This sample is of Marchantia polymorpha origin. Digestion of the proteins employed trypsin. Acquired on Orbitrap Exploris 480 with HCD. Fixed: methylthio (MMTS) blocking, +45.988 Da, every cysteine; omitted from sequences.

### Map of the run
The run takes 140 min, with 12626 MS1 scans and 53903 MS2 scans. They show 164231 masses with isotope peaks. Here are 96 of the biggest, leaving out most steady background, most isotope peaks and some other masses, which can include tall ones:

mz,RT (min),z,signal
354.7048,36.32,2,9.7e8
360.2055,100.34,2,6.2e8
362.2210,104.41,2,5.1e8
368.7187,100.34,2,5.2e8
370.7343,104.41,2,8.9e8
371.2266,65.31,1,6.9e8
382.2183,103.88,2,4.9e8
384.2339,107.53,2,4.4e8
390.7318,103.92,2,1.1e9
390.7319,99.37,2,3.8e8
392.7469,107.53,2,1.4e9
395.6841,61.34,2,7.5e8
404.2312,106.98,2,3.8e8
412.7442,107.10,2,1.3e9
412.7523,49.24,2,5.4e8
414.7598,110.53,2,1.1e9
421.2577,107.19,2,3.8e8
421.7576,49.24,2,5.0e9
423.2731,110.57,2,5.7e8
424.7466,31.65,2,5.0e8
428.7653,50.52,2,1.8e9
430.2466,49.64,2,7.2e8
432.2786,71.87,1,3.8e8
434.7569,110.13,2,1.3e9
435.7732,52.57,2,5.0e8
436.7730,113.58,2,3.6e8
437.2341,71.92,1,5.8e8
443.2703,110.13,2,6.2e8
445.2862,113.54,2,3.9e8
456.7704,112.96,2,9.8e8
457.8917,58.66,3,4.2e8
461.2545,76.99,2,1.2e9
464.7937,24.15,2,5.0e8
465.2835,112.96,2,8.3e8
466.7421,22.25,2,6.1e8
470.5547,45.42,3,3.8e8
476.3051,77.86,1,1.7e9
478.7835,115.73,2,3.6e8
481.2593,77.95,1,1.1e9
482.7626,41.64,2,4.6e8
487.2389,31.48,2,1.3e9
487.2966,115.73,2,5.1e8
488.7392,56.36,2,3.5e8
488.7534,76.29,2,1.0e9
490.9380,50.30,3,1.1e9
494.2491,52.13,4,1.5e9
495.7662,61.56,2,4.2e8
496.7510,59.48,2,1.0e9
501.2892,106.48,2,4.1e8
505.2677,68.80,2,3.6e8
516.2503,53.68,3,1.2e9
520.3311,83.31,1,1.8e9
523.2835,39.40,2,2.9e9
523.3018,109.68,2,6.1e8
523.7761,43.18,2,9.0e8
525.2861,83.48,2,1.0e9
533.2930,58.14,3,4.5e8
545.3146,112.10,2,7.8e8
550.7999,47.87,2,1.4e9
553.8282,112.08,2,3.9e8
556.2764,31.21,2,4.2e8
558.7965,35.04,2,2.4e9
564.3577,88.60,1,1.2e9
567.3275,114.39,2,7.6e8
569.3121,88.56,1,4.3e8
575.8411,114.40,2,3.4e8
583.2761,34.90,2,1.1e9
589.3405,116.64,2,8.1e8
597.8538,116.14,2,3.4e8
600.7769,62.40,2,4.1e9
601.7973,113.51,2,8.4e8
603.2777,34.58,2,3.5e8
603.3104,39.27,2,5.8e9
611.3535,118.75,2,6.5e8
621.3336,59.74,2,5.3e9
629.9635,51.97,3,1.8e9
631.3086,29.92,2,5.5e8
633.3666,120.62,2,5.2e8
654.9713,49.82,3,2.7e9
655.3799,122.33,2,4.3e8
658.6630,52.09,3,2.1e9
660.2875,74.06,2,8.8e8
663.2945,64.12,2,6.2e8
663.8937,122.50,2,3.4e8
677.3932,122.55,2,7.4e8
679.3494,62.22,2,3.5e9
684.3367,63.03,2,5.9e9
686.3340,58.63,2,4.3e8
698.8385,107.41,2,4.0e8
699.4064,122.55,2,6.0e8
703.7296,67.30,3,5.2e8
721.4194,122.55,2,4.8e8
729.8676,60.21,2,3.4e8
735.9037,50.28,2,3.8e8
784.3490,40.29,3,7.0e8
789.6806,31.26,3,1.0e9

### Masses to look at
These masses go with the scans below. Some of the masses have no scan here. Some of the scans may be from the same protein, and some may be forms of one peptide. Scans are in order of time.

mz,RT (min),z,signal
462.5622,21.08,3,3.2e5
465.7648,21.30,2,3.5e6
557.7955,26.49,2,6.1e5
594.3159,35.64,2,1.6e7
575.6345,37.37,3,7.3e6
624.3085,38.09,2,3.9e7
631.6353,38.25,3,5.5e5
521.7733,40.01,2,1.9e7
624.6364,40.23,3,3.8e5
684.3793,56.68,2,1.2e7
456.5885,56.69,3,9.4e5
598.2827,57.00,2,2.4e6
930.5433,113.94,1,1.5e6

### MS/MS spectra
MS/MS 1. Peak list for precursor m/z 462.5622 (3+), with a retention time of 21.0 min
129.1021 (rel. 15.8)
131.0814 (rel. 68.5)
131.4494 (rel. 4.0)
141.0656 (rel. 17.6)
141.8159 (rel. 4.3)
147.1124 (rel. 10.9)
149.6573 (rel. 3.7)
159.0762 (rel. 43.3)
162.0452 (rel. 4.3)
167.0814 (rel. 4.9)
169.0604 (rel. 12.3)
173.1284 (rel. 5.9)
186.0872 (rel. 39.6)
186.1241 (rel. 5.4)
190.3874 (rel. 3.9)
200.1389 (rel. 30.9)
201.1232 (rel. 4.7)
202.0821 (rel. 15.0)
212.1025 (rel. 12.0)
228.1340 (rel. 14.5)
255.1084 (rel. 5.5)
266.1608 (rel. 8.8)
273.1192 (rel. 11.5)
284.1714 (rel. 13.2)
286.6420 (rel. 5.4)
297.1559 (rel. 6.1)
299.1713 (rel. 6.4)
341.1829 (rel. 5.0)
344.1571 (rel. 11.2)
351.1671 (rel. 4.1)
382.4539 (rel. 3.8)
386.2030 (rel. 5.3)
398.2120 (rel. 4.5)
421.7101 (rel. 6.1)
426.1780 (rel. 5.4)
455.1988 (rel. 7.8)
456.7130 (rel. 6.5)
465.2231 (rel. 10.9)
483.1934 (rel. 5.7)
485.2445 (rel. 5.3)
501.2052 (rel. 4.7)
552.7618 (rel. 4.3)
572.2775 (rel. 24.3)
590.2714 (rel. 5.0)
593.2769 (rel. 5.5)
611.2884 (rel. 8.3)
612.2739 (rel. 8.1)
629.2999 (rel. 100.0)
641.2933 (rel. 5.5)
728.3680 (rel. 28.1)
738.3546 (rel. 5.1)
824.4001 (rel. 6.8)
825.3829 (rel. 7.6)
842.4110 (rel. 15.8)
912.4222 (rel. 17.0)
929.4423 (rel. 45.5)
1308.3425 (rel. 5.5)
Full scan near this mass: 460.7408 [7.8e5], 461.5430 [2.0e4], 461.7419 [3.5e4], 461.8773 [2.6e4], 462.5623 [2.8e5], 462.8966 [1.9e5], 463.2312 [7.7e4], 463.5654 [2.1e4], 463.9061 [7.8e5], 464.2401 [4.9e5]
Proposed peptide: ASANLSNVGSSNHK
Est. probability: 0.99
Peaks accounted for: [(147.1124, "y1"), (284.1714, "y2"), (398.2120, "y3"), (485.2445, "y4"), (572.2775, "y5"), (286.6420, "y5^2"), (629.2999, "y6"), (728.3680, "y7"), (842.4110, "y8"), (421.7101, "y8^2"), (929.4423, "y9"), (465.2231, "y9^2"), (159.0762, "b2"), (344.1571, "b4"), (129.1021, "y1-H2O"), (266.1608, "y2-H2O"), (611.2884, "y6-H2O"), (612.2739, "y6-NH3"), (824.4001, "y8-H2O"), (825.3829, "y8-NH3"), (912.4222, "y9-NH3"), (456.7130, "y9-NH3^2"), (141.0656, "b2-H2O"), (212.1025, "b3-H2O"), (641.2933, "b7-NH3"), (131.0814, "a2"), (173.1284, "internal LS-CO"), (186.0872, "internal AN"), (200.1389, "internal NL-CO"), (201.1232, "internal LS"), (202.0821, "internal SN"), (228.1340, "internal NL"), (255.1084, "internal SAN-H2O"), (273.1192, "internal SAN"), (299.1713, "internal ANL"), (386.2030, "internal SANL")]

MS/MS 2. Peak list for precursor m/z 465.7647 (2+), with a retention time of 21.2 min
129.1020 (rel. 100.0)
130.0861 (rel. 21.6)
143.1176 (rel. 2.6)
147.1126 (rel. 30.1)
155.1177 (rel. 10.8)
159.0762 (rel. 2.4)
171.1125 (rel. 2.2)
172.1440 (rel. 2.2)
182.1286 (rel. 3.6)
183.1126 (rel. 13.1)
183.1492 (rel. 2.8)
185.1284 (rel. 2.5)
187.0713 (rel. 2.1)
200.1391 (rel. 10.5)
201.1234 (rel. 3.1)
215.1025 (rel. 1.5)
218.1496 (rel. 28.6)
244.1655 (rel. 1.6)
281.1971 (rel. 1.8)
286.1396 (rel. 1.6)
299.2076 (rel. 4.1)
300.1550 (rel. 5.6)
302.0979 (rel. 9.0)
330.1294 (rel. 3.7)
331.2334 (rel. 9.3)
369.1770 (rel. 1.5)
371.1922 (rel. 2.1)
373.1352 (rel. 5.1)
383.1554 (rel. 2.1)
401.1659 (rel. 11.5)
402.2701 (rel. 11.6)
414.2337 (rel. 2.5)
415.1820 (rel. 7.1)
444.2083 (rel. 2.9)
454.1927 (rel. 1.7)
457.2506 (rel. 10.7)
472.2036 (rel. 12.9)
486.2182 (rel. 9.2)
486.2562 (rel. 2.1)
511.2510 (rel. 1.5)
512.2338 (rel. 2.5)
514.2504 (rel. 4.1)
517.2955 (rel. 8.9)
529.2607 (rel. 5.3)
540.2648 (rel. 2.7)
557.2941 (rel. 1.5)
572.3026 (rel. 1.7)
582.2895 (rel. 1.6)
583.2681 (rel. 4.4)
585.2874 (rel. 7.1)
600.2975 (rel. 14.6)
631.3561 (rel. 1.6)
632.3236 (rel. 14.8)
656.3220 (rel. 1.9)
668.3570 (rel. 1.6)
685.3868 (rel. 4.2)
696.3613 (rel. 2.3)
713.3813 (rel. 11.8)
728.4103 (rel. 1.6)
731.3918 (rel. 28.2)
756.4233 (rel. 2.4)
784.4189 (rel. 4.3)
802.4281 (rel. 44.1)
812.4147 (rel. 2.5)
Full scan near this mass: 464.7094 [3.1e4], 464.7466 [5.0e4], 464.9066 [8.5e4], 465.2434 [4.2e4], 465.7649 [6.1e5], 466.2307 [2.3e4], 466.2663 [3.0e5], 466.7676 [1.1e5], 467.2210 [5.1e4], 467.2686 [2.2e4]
Proposed peptide: KAVDDALAK
Est. probability: 0.99
Peaks accounted for: [(147.1126, "y1"), (218.1496, "y2"), (331.2334, "y3"), (402.2701, "y4"), (517.2955, "y5"), (632.3236, "y6"), (731.3918, "y7"), (802.4281, "y8"), (200.1391, "b2"), (299.2076, "b3"), (414.2337, "b4"), (529.2607, "b5"), (600.2975, "b6"), (713.3813, "b7"), (784.4189, "b8"), (129.1020, "y1-H2O"), (130.0861, "y1-NH3"), (201.1234, "y2-NH3"), (182.1286, "b2-H2O"), (183.1126, "b2-NH3"), (281.1971, "b3-H2O"), (511.2510, "b5-H2O"), (512.2338, "b5-NH3"), (582.2895, "b6-H2O"), (583.2681, "b6-NH3"), (696.3613, "b7-NH3"), (172.1440, "a2"), (572.3026, "a6"), (685.3868, "a7"), (756.4233, "a8"), (457.2506, "precursor-NH3^2"), (143.1176, "internal AV-CO"), (159.0762, "internal DA-CO"), (171.1125, "internal AV"), (185.1284, "internal AL"), (187.0713, "internal DA"), (215.1025, "internal VD"), (286.1396, "internal AVD"), (300.1550, "internal DAL"), (302.0979, "internal DDA"), (330.1294, "internal VDD"), (371.1922, "internal DALA"), (401.1659, "internal AVDD"), (415.1820, "internal DDAL")]

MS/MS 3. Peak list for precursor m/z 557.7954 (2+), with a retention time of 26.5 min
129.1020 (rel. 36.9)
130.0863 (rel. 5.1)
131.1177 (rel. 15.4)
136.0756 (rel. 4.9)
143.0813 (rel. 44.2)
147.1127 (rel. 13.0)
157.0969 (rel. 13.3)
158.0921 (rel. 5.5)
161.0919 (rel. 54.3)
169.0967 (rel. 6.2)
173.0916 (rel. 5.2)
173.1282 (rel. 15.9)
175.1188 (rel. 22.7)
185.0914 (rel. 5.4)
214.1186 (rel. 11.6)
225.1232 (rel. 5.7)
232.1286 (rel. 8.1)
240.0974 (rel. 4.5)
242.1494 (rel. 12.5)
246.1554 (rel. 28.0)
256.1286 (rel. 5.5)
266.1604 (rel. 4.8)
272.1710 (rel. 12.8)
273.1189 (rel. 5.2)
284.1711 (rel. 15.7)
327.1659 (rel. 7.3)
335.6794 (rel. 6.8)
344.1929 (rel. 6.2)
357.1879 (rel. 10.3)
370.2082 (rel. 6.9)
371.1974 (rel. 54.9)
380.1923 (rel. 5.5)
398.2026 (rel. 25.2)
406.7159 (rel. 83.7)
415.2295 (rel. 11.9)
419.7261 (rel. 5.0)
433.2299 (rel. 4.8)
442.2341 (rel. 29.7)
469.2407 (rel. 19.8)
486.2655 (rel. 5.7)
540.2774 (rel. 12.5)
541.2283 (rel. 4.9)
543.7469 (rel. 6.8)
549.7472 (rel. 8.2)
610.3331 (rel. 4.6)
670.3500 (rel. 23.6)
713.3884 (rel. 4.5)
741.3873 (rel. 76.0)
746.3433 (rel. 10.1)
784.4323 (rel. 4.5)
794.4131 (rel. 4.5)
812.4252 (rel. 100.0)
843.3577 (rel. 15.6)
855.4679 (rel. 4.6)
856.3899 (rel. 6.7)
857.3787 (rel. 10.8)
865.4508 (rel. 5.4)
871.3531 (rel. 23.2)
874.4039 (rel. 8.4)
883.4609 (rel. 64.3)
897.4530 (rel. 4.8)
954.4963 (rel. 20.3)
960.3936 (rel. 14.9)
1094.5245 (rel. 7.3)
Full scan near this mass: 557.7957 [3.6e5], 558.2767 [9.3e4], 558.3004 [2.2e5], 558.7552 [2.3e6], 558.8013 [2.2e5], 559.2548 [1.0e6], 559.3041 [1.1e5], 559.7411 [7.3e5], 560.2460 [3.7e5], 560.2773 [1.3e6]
Proposed peptide: KSQAPSAAAAAAA
Est. probability: 0.99
Peaks accounted for: [(161.0919, "y2"), (232.1286, "y3"), (344.1929, "b3"), (415.2295, "b4"), (670.3500, "b7"), (335.6794, "b7^2"), (741.3873, "b8"), (371.1974, "b8^2"), (812.4252, "b9"), (406.7159, "b9^2"), (883.4609, "b10"), (442.2341, "b10^2"), (954.4963, "b11"), (143.0813, "y2-H2O"), (214.1186, "y3-H2O"), (327.1659, "b3-NH3"), (398.2026, "b4-NH3"), (794.4131, "b9-H2O"), (865.4508, "b10-H2O"), (433.2299, "b10-H2O^2"), (469.2407, "b11-NH3^2"), (713.3884, "a8"), (784.4323, "a9"), (855.4679, "a10"), (157.0969, "internal PS-CO"), (169.0967, "internal AP"), (185.0914, "internal PS"), (256.1286, "internal APS")]

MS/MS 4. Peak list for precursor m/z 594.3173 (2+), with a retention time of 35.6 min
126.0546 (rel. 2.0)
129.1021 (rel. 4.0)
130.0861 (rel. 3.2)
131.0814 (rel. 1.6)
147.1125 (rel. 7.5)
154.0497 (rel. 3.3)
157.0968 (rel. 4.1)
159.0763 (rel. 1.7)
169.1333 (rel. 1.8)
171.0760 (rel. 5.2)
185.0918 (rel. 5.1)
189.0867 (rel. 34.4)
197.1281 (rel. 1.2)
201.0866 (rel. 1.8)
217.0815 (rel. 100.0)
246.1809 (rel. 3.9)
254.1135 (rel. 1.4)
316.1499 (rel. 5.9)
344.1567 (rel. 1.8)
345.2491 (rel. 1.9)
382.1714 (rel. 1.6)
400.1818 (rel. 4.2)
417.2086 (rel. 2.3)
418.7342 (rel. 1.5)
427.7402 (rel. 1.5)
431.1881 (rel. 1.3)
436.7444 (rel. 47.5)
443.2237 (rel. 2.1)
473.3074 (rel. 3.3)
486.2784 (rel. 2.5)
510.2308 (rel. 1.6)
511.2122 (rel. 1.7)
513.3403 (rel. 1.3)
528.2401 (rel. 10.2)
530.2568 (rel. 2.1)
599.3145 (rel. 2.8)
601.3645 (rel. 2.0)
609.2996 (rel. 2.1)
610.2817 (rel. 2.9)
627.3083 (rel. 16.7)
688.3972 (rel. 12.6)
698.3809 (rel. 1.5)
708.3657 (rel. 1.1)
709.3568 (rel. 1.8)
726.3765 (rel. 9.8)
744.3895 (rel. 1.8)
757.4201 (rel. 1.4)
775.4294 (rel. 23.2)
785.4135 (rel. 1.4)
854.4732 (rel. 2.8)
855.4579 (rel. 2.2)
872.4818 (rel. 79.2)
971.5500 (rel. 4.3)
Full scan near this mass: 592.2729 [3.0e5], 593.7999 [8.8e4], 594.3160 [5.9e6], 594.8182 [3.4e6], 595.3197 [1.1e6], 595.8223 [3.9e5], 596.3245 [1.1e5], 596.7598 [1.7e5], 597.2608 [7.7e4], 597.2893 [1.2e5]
Proposed peptide: SEVPSSQQVVK
Est. probability: 0.99
Peaks accounted for: [(147.1125, "y1"), (246.1809, "y2"), (345.2491, "y3"), (473.3074, "y4"), (601.3645, "y5"), (688.3972, "y6"), (775.4294, "y7"), (872.4818, "y8"), (436.7444, "y8^2"), (971.5500, "y9"), (486.2784, "y9^2"), (217.0815, "b2"), (316.1499, "b3"), (129.1021, "y1-H2O"), (130.0861, "y1-NH3"), (757.4201, "y7-H2O"), (854.4732, "y8-H2O"), (855.4579, "y8-NH3"), (427.7402, "y8-H2O^2"), (189.0867, "a2"), (157.0968, "internal PS-CO"), (169.1333, "internal VP-CO"), (185.0918, "internal PS"), (197.1281, "internal VP"), (344.1567, "internal SQQ"), (400.1818, "internal PSSQ"), (431.1881, "internal SSQQ"), (443.2237, "internal SQQV"), (528.2401, "internal PSSQQ"), (627.3083, "internal PSSQQV")]

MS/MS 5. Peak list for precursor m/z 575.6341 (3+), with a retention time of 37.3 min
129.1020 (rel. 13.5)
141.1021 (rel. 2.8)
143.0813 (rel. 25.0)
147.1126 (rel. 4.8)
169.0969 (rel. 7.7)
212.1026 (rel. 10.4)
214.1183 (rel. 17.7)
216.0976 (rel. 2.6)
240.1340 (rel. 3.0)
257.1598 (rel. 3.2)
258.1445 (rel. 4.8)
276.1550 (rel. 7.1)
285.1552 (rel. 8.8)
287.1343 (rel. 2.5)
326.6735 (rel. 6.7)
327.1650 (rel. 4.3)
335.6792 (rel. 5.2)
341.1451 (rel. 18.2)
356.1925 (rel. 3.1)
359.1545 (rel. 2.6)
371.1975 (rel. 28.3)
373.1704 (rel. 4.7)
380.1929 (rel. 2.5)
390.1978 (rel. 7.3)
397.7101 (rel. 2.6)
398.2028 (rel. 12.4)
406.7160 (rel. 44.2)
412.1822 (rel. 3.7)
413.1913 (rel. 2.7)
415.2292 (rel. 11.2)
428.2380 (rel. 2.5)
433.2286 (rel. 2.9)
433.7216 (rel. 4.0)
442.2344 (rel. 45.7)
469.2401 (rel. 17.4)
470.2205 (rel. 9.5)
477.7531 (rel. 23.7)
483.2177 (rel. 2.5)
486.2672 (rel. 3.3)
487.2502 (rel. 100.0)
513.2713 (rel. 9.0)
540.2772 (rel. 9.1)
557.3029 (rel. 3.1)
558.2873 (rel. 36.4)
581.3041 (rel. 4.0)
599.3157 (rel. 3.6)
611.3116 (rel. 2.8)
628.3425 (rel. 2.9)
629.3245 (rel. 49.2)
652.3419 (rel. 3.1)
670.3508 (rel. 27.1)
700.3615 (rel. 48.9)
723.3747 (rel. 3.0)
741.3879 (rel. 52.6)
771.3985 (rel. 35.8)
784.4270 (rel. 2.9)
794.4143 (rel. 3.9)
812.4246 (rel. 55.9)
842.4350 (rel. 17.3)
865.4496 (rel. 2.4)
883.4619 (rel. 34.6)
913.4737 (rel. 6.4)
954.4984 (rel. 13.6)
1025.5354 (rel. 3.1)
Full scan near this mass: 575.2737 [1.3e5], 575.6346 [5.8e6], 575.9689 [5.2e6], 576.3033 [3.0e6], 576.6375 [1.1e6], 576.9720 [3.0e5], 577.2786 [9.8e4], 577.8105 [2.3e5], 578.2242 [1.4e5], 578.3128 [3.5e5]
Compared with scan 3, the neutral mass is about 610.30 Da heavier. The peaks in common include scan 3's b7^2, b8, b8^2, b9, b9^2, b10, b10^2 and b11. Moved by the same mass: scan 3's y2 to 771.3985 (y8 here), y3 to 842.4350 (y9 here).
Proposed peptide: KSQAPSAAAAAAAAAPNEK
Est. probability: 0.99
Peaks accounted for: [(147.1126, "y1"), (276.1550, "y2"), (390.1978, "y3"), (487.2502, "y4"), (558.2873, "y5"), (629.3245, "y6"), (700.3615, "y7"), (771.3985, "y8"), (842.4350, "y9"), (913.4737, "y10"), (415.2292, "b4"), (599.3157, "b6"), (670.3508, "b7"), (335.6792, "b7^2"), (741.3879, "b8"), (371.1975, "b8^2"), (812.4246, "b9"), (406.7160, "b9^2"), (883.4619, "b10"), (442.2344, "b10^2"), (954.4984, "b11"), (477.7531, "b11^2"), (1025.5354, "b12"), (513.2713, "b12^2"), (129.1020, "y1-H2O"), (258.1445, "y2-H2O"), (373.1704, "y3-NH3"), (469.2401, "y4-H2O"), (470.2205, "y4-NH3"), (540.2772, "y5-H2O"), (611.3116, "y6-H2O"), (327.1650, "b3-NH3"), (398.2028, "b4-NH3"), (581.3041, "b6-H2O"), (652.3419, "b7-H2O"), (326.6735, "b7-H2O^2"), (723.3747, "b8-H2O"), (794.4143, "b9-H2O"), (397.7101, "b9-H2O^2"), (865.4496, "b10-H2O"), (433.2286, "b10-H2O^2"), (433.7216, "b10-NH3^2"), (784.4270, "a9"), (141.1021, "internal AP-CO"), (143.0813, "internal AA"), (169.0969, "internal AP"), (212.1026, "internal PN"), (214.1183, "internal AAA"), (216.0976, "internal SQ"), (240.1340, "internal AAP"), (285.1552, "internal AAAA"), (287.1343, "internal SQA"), (341.1451, "internal PNE"), (412.1822, "internal APNE")]

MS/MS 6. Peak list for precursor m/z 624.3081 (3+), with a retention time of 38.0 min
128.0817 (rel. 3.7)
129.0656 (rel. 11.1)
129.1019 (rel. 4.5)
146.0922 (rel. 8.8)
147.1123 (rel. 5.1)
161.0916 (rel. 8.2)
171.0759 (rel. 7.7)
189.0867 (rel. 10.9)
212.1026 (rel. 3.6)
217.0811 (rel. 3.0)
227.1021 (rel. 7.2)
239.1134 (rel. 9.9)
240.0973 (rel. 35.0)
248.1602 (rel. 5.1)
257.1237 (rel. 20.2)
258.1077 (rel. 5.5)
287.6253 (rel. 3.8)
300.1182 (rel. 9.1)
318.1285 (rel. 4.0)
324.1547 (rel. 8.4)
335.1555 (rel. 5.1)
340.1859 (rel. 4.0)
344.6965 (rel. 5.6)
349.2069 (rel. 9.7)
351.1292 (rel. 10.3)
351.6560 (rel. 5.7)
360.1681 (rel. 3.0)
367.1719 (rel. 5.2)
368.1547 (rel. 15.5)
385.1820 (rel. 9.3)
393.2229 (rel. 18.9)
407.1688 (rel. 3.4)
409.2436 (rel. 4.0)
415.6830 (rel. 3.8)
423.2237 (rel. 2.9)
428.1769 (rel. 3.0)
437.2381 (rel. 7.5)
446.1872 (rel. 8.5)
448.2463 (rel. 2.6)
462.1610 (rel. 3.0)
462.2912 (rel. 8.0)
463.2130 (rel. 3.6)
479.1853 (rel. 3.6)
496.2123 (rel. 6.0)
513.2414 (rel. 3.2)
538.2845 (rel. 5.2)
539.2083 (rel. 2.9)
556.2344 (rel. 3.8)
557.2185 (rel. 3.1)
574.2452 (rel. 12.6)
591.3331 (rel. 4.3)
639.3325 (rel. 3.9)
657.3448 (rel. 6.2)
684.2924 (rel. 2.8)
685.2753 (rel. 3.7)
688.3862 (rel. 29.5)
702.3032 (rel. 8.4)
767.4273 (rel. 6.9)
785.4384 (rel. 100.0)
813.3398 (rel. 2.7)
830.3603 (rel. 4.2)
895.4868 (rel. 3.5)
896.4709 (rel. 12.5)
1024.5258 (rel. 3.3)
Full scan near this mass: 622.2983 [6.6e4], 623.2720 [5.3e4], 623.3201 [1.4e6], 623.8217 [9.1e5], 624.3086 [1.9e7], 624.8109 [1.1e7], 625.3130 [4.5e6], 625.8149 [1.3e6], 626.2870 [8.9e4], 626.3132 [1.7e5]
Proposed peptide: TSEQQQQQQPPEITTK
Est. probability: 0.99
Peaks accounted for: [(147.1123, "y1"), (248.1602, "y2"), (349.2069, "y3"), (462.2912, "y4"), (591.3331, "y5"), (688.3862, "y6"), (344.6965, "y6^2"), (785.4384, "y7"), (393.2229, "y7^2"), (189.0867, "b2"), (318.1285, "b3"), (446.1872, "b4"), (574.2452, "b5"), (702.3032, "b6"), (830.3603, "b7"), (129.1019, "y1-H2O"), (767.4273, "y7-H2O"), (895.4868, "y8-H2O"), (896.4709, "y8-NH3"), (448.2463, "y8-H2O^2"), (1024.5258, "y9-NH3"), (171.0759, "b2-H2O"), (300.1182, "b3-H2O"), (428.1769, "b4-H2O"), (556.2344, "b5-H2O"), (557.2185, "b5-NH3"), (684.2924, "b6-H2O"), (685.2753, "b6-NH3"), (813.3398, "b7-NH3"), (161.0916, "a2"), (217.0811, "internal SE"), (227.1021, "internal PE"), (240.0973, "internal EQ-H2O"), (257.1237, "internal QQ"), (258.1077, "internal EQ"), (324.1547, "internal PPE"), (340.1859, "internal PEI"), (385.1820, "internal QQQ"), (437.2381, "internal PPEI"), (513.2414, "internal QQQQ"), (538.2845, "internal PPEIT"), (639.3325, "internal PPEITT")]

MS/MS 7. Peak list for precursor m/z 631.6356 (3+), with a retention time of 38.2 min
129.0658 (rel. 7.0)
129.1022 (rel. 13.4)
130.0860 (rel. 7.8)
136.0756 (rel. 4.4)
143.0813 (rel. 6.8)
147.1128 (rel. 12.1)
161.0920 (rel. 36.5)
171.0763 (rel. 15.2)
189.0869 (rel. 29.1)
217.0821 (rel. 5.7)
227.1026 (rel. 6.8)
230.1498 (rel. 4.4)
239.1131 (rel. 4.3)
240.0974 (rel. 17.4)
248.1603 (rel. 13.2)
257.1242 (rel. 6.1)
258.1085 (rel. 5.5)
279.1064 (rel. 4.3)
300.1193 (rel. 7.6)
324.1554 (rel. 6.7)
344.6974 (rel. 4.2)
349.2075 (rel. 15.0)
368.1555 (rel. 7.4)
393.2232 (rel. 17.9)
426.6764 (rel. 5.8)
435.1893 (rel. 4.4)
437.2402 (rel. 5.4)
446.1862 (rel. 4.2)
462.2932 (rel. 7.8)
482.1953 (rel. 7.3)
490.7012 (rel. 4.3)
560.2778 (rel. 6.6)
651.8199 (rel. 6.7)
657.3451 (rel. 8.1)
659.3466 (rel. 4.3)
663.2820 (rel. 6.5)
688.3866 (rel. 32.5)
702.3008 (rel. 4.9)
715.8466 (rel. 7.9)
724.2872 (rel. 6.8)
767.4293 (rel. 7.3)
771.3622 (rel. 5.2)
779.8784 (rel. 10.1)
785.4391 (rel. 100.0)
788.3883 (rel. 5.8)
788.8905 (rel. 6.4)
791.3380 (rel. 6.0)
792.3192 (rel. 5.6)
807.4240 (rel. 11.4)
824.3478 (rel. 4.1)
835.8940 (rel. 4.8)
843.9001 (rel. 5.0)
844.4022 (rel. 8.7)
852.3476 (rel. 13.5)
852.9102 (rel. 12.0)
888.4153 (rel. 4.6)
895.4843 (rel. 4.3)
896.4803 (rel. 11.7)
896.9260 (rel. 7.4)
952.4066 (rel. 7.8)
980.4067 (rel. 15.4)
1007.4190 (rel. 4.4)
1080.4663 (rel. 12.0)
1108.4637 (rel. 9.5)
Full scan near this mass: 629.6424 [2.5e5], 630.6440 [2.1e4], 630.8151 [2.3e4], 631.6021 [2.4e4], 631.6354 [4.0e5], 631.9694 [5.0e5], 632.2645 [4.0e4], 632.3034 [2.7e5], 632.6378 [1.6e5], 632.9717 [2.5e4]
Proposed peptide: unknown

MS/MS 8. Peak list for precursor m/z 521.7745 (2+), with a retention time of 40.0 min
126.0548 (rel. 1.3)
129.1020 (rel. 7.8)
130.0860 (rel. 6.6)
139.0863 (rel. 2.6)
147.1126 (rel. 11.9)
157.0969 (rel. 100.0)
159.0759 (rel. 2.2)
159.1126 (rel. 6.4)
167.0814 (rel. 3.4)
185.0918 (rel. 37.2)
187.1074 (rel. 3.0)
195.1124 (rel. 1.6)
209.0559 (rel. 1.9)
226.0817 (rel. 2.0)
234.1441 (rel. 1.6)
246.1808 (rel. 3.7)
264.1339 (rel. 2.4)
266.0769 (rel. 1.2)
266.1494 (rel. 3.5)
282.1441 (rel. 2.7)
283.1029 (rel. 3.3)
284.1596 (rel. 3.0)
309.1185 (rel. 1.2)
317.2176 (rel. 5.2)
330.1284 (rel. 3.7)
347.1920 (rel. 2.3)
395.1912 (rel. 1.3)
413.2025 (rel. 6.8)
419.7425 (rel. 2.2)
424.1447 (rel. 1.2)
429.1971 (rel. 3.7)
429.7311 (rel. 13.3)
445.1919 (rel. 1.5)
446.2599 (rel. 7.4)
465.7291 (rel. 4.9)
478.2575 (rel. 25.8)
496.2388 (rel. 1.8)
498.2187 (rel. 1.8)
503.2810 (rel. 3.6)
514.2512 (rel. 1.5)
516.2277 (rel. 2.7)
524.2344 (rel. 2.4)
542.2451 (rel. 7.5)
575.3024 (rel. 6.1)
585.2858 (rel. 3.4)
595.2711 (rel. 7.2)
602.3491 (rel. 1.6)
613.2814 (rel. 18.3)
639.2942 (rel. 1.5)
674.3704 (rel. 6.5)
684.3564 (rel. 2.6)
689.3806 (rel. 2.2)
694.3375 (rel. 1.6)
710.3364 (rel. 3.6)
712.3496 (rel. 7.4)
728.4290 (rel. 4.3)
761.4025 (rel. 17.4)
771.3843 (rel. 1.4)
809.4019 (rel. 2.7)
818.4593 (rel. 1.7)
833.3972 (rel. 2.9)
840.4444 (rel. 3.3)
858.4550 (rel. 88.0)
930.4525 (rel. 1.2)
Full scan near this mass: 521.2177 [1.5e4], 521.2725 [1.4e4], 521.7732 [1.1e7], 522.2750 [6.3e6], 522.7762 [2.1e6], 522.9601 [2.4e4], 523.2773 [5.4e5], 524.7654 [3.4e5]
Proposed peptide: SPPSVEEAVK
Est. probability: 0.99
Peaks accounted for: [(147.1126, "y1"), (246.1808, "y2"), (317.2176, "y3"), (446.2599, "y4"), (575.3024, "y5"), (674.3704, "y6"), (761.4025, "y7"), (858.4550, "y8"), (429.7311, "y8^2"), (478.2575, "y9^2"), (185.0918, "b2"), (282.1441, "b3"), (129.1020, "y1-H2O"), (130.0860, "y1-NH3"), (840.4444, "y8-H2O"), (167.0814, "b2-H2O"), (264.1339, "b3-H2O"), (157.0969, "a2"), (159.1126, "internal SV-CO"), (187.1074, "internal SV"), (195.1124, "internal PP"), (266.1494, "internal PSV-H2O"), (284.1596, "internal PSV"), (330.1284, "internal EEA"), (413.2025, "internal PSVE"), (429.1971, "internal VEEA"), (445.1919, "internal SVEE"), (542.2451, "internal PSVEE"), (613.2814, "internal PSVEEA"), (639.2942, "internal PPSVEE")]

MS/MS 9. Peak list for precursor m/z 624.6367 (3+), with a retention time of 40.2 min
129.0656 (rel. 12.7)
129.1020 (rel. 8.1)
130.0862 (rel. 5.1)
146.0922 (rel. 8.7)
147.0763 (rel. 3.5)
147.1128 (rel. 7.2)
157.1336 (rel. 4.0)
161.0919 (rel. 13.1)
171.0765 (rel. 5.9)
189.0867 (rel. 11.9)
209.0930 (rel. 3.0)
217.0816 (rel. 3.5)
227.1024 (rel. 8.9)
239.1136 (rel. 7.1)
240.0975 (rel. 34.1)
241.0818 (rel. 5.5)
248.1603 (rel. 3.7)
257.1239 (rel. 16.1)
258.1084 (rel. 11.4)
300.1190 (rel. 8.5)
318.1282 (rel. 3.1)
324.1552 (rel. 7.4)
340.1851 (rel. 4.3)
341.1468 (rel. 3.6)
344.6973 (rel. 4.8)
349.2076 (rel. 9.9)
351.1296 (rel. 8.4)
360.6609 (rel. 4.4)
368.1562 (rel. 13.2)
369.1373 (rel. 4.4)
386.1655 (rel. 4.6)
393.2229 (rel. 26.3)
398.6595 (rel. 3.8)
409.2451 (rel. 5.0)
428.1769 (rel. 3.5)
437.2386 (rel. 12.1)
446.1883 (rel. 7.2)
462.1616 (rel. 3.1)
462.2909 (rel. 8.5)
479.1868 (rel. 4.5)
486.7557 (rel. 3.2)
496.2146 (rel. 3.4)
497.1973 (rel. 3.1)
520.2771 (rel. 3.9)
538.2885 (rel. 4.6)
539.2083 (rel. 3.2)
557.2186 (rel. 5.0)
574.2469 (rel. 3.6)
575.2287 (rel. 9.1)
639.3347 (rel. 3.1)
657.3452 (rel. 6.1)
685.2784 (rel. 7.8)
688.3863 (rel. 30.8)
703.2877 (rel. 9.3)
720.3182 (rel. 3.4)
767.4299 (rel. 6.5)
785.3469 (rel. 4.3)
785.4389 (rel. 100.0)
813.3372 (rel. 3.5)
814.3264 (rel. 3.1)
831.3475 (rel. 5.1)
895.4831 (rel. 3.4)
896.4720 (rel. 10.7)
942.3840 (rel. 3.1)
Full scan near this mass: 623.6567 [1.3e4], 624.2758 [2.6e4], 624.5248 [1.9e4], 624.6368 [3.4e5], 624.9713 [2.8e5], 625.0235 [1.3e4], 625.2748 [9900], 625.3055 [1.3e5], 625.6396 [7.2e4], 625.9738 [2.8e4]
Relative to scan 6, this peptide measures about 0.99 Da heavier. Shared peaks include that scan's y1, y2, y3, y4, y6, y6^2, y7 and y7^2. Moved by the same mass: scan 6's b5 to 575.2287, b6 to 703.2877, b7 to 831.3475.
Proposed peptide: TSEQQ[Deamidated]QQQQPPEITTK
Est. probability: 0.65
Next best: TSEQQQ[Deamidated]QQQPPEITTK, probability 0.30
Peaks accounted for (best match): [(147.1128, "y1"), (248.1603, "y2"), (349.2076, "y3"), (462.2909, "y4"), (688.3863, "y6"), (344.6973, "y6^2"), (785.4389, "y7"), (393.2229, "y7^2"), (189.0867, "b2"), (318.1282, "b3"), (446.1883, "b4"), (575.2287, "b5"), (703.2877, "b6"), (831.3475, "b7"), (129.1020, "y1-H2O"), (130.0862, "y1-NH3"), (767.4299, "y7-H2O"), (895.4831, "y8-H2O"), (896.4720, "y8-NH3"), (171.0765, "b2-H2O"), (300.1190, "b3-H2O"), (428.1769, "b4-H2O"), (557.2186, "b5-H2O"), (685.2784, "b6-H2O"), (813.3372, "b7-H2O"), (814.3264, "b7-NH3"), (942.3840, "b8-NH3"), (161.0919, "a2"), (209.0930, "internal PE-H2O"), (217.0816, "internal SE"), (227.1024, "internal PE"), (240.0975, "internal EQ-H2O"), (257.1239, "internal QQ"), (258.1084, "internal EQ"), (324.1552, "internal PPE"), (340.1851, "internal PEI"), (386.1655, "internal QQ[Deamidated]Q"), (437.2386, "internal PPEI"), (538.2885, "internal PPEIT"), (639.3347, "internal PPEITT")]

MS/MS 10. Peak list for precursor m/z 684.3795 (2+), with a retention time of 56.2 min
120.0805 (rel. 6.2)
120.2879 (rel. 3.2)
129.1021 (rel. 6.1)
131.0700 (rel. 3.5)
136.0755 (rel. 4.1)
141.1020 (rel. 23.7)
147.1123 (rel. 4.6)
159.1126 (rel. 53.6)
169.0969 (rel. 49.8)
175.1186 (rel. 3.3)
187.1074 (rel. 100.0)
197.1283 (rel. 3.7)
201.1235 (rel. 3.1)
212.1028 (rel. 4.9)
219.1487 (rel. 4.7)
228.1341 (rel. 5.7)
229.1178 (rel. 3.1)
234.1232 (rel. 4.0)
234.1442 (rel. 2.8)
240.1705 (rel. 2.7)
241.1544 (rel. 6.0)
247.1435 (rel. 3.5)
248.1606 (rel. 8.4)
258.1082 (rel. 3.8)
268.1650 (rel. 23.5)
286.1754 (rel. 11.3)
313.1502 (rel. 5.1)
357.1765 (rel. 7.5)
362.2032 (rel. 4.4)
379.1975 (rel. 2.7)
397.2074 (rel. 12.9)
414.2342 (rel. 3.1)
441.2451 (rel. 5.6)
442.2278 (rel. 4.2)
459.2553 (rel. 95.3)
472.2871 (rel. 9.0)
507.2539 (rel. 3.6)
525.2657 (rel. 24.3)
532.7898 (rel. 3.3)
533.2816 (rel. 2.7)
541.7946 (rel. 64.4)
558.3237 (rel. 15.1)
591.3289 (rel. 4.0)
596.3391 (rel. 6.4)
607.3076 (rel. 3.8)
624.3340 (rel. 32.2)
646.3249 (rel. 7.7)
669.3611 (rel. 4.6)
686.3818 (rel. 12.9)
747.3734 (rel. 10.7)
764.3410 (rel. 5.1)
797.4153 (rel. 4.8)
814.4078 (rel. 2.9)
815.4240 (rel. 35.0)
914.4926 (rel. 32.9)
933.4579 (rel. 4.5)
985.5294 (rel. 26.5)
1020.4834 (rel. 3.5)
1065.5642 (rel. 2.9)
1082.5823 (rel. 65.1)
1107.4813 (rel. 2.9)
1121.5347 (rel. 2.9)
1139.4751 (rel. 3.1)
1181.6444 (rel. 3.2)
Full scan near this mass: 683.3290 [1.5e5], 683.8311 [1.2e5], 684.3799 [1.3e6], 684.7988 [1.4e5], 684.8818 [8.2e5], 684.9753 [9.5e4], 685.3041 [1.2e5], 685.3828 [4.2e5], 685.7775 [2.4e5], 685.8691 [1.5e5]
Proposed peptide: SVVPAVEQVPNTK
Est. probability: 0.99
Peaks accounted for: [(147.1123, "y1"), (248.1606, "y2"), (362.2032, "y3"), (459.2553, "y4"), (558.3237, "y5"), (686.3818, "y6"), (815.4240, "y7"), (914.4926, "y8"), (985.5294, "y9"), (1082.5823, "y10"), (541.7946, "y10^2"), (1181.6444, "y11"), (591.3289, "y11^2"), (187.1074, "b2"), (286.1754, "b3"), (129.1021, "y1-H2O"), (441.2451, "y4-H2O"), (442.2278, "y4-NH3"), (669.3611, "y6-NH3"), (797.4153, "y7-H2O"), (1065.5642, "y10-NH3"), (532.7898, "y10-H2O^2"), (533.2816, "y10-NH3^2"), (169.0969, "b2-H2O"), (268.1650, "b3-H2O"), (159.1126, "a2"), (197.1283, "internal VP"), (201.1235, "internal VE-CO"), (212.1028, "internal PN"), (228.1341, "internal QV"), (229.1178, "internal VE"), (258.1082, "internal EQ"), (313.1502, "internal PNT"), (357.1765, "internal VEQ"), (397.2074, "internal PAVE"), (525.2657, "internal PAVEQ"), (624.3340, "internal PAVEQV")]

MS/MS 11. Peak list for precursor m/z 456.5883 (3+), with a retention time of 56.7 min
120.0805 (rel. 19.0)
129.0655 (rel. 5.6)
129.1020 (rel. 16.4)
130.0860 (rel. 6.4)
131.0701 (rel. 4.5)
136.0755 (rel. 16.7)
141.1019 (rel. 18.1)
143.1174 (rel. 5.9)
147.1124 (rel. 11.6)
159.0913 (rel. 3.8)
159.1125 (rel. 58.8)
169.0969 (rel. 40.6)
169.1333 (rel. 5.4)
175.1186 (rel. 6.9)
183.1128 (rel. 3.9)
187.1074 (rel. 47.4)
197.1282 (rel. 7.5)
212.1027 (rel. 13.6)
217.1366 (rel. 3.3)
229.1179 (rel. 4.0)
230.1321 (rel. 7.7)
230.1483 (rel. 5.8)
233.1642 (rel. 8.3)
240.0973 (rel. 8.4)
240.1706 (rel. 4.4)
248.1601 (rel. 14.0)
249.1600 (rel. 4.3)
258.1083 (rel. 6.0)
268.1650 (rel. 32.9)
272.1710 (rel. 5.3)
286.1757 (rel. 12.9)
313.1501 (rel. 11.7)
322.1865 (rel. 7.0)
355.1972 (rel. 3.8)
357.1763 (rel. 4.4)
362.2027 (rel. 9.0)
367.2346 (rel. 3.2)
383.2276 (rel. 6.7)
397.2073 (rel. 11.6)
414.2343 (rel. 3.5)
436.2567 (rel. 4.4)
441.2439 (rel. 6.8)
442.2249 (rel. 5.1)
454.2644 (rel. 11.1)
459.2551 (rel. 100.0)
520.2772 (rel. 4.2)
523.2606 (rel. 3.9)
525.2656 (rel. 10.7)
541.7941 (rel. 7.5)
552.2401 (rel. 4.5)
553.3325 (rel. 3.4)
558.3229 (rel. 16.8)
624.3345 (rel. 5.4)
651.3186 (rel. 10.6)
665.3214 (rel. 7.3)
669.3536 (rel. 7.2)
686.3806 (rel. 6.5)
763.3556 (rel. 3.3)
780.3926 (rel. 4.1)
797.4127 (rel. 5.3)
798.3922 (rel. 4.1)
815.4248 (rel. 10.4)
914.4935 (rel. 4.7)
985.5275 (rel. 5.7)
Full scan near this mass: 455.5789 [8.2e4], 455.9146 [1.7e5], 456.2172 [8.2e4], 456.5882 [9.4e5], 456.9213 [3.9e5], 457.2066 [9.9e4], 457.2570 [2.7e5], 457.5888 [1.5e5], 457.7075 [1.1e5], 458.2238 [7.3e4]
The same neutral mass as scan 10, in a different charge state and at about the same time. The peaks in common include that scan's y3, y4, y5, y6, y7, y8, y9 and y10^2.
Proposed peptide: SVVPAVEQVPNTK
Est. probability: 0.99
Peaks accounted for: [(147.1124, "y1"), (248.1601, "y2"), (362.2027, "y3"), (459.2551, "y4"), (230.1321, "y4^2"), (558.3229, "y5"), (686.3806, "y6"), (815.4248, "y7"), (914.4935, "y8"), (985.5275, "y9"), (541.7941, "y10^2"), (187.1074, "b2"), (286.1757, "b3"), (383.2276, "b4"), (454.2644, "b5"), (553.3325, "b6"), (129.1020, "y1-H2O"), (130.0860, "y1-NH3"), (230.1483, "y2-H2O"), (441.2439, "y4-H2O"), (442.2249, "y4-NH3"), (669.3536, "y6-NH3"), (797.4127, "y7-H2O"), (798.3922, "y7-NH3"), (169.0969, "b2-H2O"), (268.1650, "b3-H2O"), (436.2567, "b5-H2O"), (159.1125, "a2"), (169.1333, "internal VP-CO"), (197.1282, "internal VP"), (212.1027, "internal PN"), (229.1179, "internal VE"), (240.0973, "internal EQ-H2O"), (258.1083, "internal EQ"), (313.1501, "internal PNT"), (357.1763, "internal VEQ"), (367.2346, "internal VVPA"), (397.2073, "internal PAVE"), (525.2656, "internal PAVEQ"), (624.3345, "internal PAVEQV")]

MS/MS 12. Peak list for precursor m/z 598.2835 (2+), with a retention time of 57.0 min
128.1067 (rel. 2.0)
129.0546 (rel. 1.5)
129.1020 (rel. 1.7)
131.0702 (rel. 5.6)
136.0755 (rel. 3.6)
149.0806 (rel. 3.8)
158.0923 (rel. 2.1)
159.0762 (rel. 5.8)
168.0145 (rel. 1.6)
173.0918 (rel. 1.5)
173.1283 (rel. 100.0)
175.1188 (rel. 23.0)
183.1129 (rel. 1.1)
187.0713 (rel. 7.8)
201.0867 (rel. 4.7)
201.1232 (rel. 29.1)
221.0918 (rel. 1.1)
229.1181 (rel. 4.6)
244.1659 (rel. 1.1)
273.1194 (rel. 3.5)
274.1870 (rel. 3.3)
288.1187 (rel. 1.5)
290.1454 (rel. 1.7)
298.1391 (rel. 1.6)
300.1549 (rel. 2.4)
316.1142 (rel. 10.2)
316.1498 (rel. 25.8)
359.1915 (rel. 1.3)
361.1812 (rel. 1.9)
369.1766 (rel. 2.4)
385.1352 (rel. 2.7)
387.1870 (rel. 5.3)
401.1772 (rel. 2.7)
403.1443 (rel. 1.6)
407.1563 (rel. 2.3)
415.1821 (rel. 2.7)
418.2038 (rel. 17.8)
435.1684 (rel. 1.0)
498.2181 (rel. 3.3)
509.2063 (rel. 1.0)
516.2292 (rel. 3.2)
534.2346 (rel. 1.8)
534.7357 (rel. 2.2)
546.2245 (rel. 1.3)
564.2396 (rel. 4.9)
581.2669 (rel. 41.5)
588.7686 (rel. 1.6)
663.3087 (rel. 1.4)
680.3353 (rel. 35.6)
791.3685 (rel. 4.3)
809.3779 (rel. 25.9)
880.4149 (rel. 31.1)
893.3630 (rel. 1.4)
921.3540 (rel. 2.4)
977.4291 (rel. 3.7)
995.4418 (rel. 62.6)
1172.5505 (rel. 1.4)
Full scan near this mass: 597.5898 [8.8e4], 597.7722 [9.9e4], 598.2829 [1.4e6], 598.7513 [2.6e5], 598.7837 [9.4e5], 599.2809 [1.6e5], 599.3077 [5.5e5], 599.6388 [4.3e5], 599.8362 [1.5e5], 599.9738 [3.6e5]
Proposed peptide: SLDAEVYGADR
Est. probability: 0.99
Peaks accounted for: [(175.1188, "y1"), (290.1454, "y2"), (361.1812, "y3"), (418.2038, "y4"), (581.2669, "y5"), (680.3353, "y6"), (809.3779, "y7"), (880.4149, "y8"), (995.4418, "y9"), (201.1232, "b2"), (316.1498, "b3"), (387.1870, "b4"), (516.2292, "b5"), (158.0923, "y1-NH3"), (273.1194, "y2-NH3"), (401.1772, "y4-NH3"), (564.2396, "y5-NH3"), (663.3087, "y6-NH3"), (791.3685, "y7-H2O"), (977.4291, "y9-H2O"), (183.1129, "b2-H2O"), (298.1391, "b3-H2O"), (369.1766, "b4-H2O"), (173.1283, "a2"), (359.1915, "a4"), (159.0762, "internal DA-CO"), (173.0918, "internal AE-CO"), (187.0713, "internal DA"), (201.0867, "internal AE"), (221.0918, "internal YG"), (229.1181, "internal LD"), (300.1549, "internal LDA"), (316.1142, "internal DAE"), (407.1563, "internal YGAD"), (415.1821, "internal DAEV"), (136.0755, "immonium Y")]

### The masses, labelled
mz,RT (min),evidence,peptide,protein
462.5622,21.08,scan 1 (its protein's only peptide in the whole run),ASANLSNVGSSNHK,Tr-type G domain-containing protein (A0A176VJH9) (rests on one peptide)
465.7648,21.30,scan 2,KAVDDALAK,Pyruvate dehydrogenase E1 component subunit alpha (A0A176VEE8)
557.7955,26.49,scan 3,KSQAPSAAAAAAA,Uncharacterized protein (A0A176W438)
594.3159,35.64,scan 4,SEVPSSQQVVK,Uncharacterized protein (A0A176W438)
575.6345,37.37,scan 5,KSQAPSAAAAAAAAAPNEK,Uncharacterized protein (A0A176W438)
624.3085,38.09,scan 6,TSEQQQQQQPPEITTK,Uncharacterized protein (A0A176W438)
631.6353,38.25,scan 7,not assigned,-
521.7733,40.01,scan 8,SPPSVEEAVK,Uncharacterized protein (A0A176W438)
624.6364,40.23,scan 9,TSEQQ[Deamidated]QQQQPPEITTK (site uncertain),Uncharacterized protein (A0A176W438)
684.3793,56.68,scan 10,SVVPAVEQVPNTK,Uncharacterized protein (A0A176W438)
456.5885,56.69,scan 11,SVVPAVEQVPNTK,Uncharacterized protein (A0A176W438)
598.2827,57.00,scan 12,SLDAEVYGADR,Pyruvate dehydrogenase E1 component subunit alpha (A0A176VEE8)
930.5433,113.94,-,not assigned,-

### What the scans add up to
- Scans 2 and 12: 2 peptides of Pyruvate dehydrogenase E1 component subunit alpha (AXG93_2556s1140, A0A176VEE8). These scans cover residues 355-363 and 383-393 of its 428 residues.
- Scans 3, 4, 5, 6, 8, 9, 10 and 11: 6 peptides of Uncharacterized protein (AXG93_2167s1190, A0A176W438). These scans cover residues 82-150 of its 502 residues.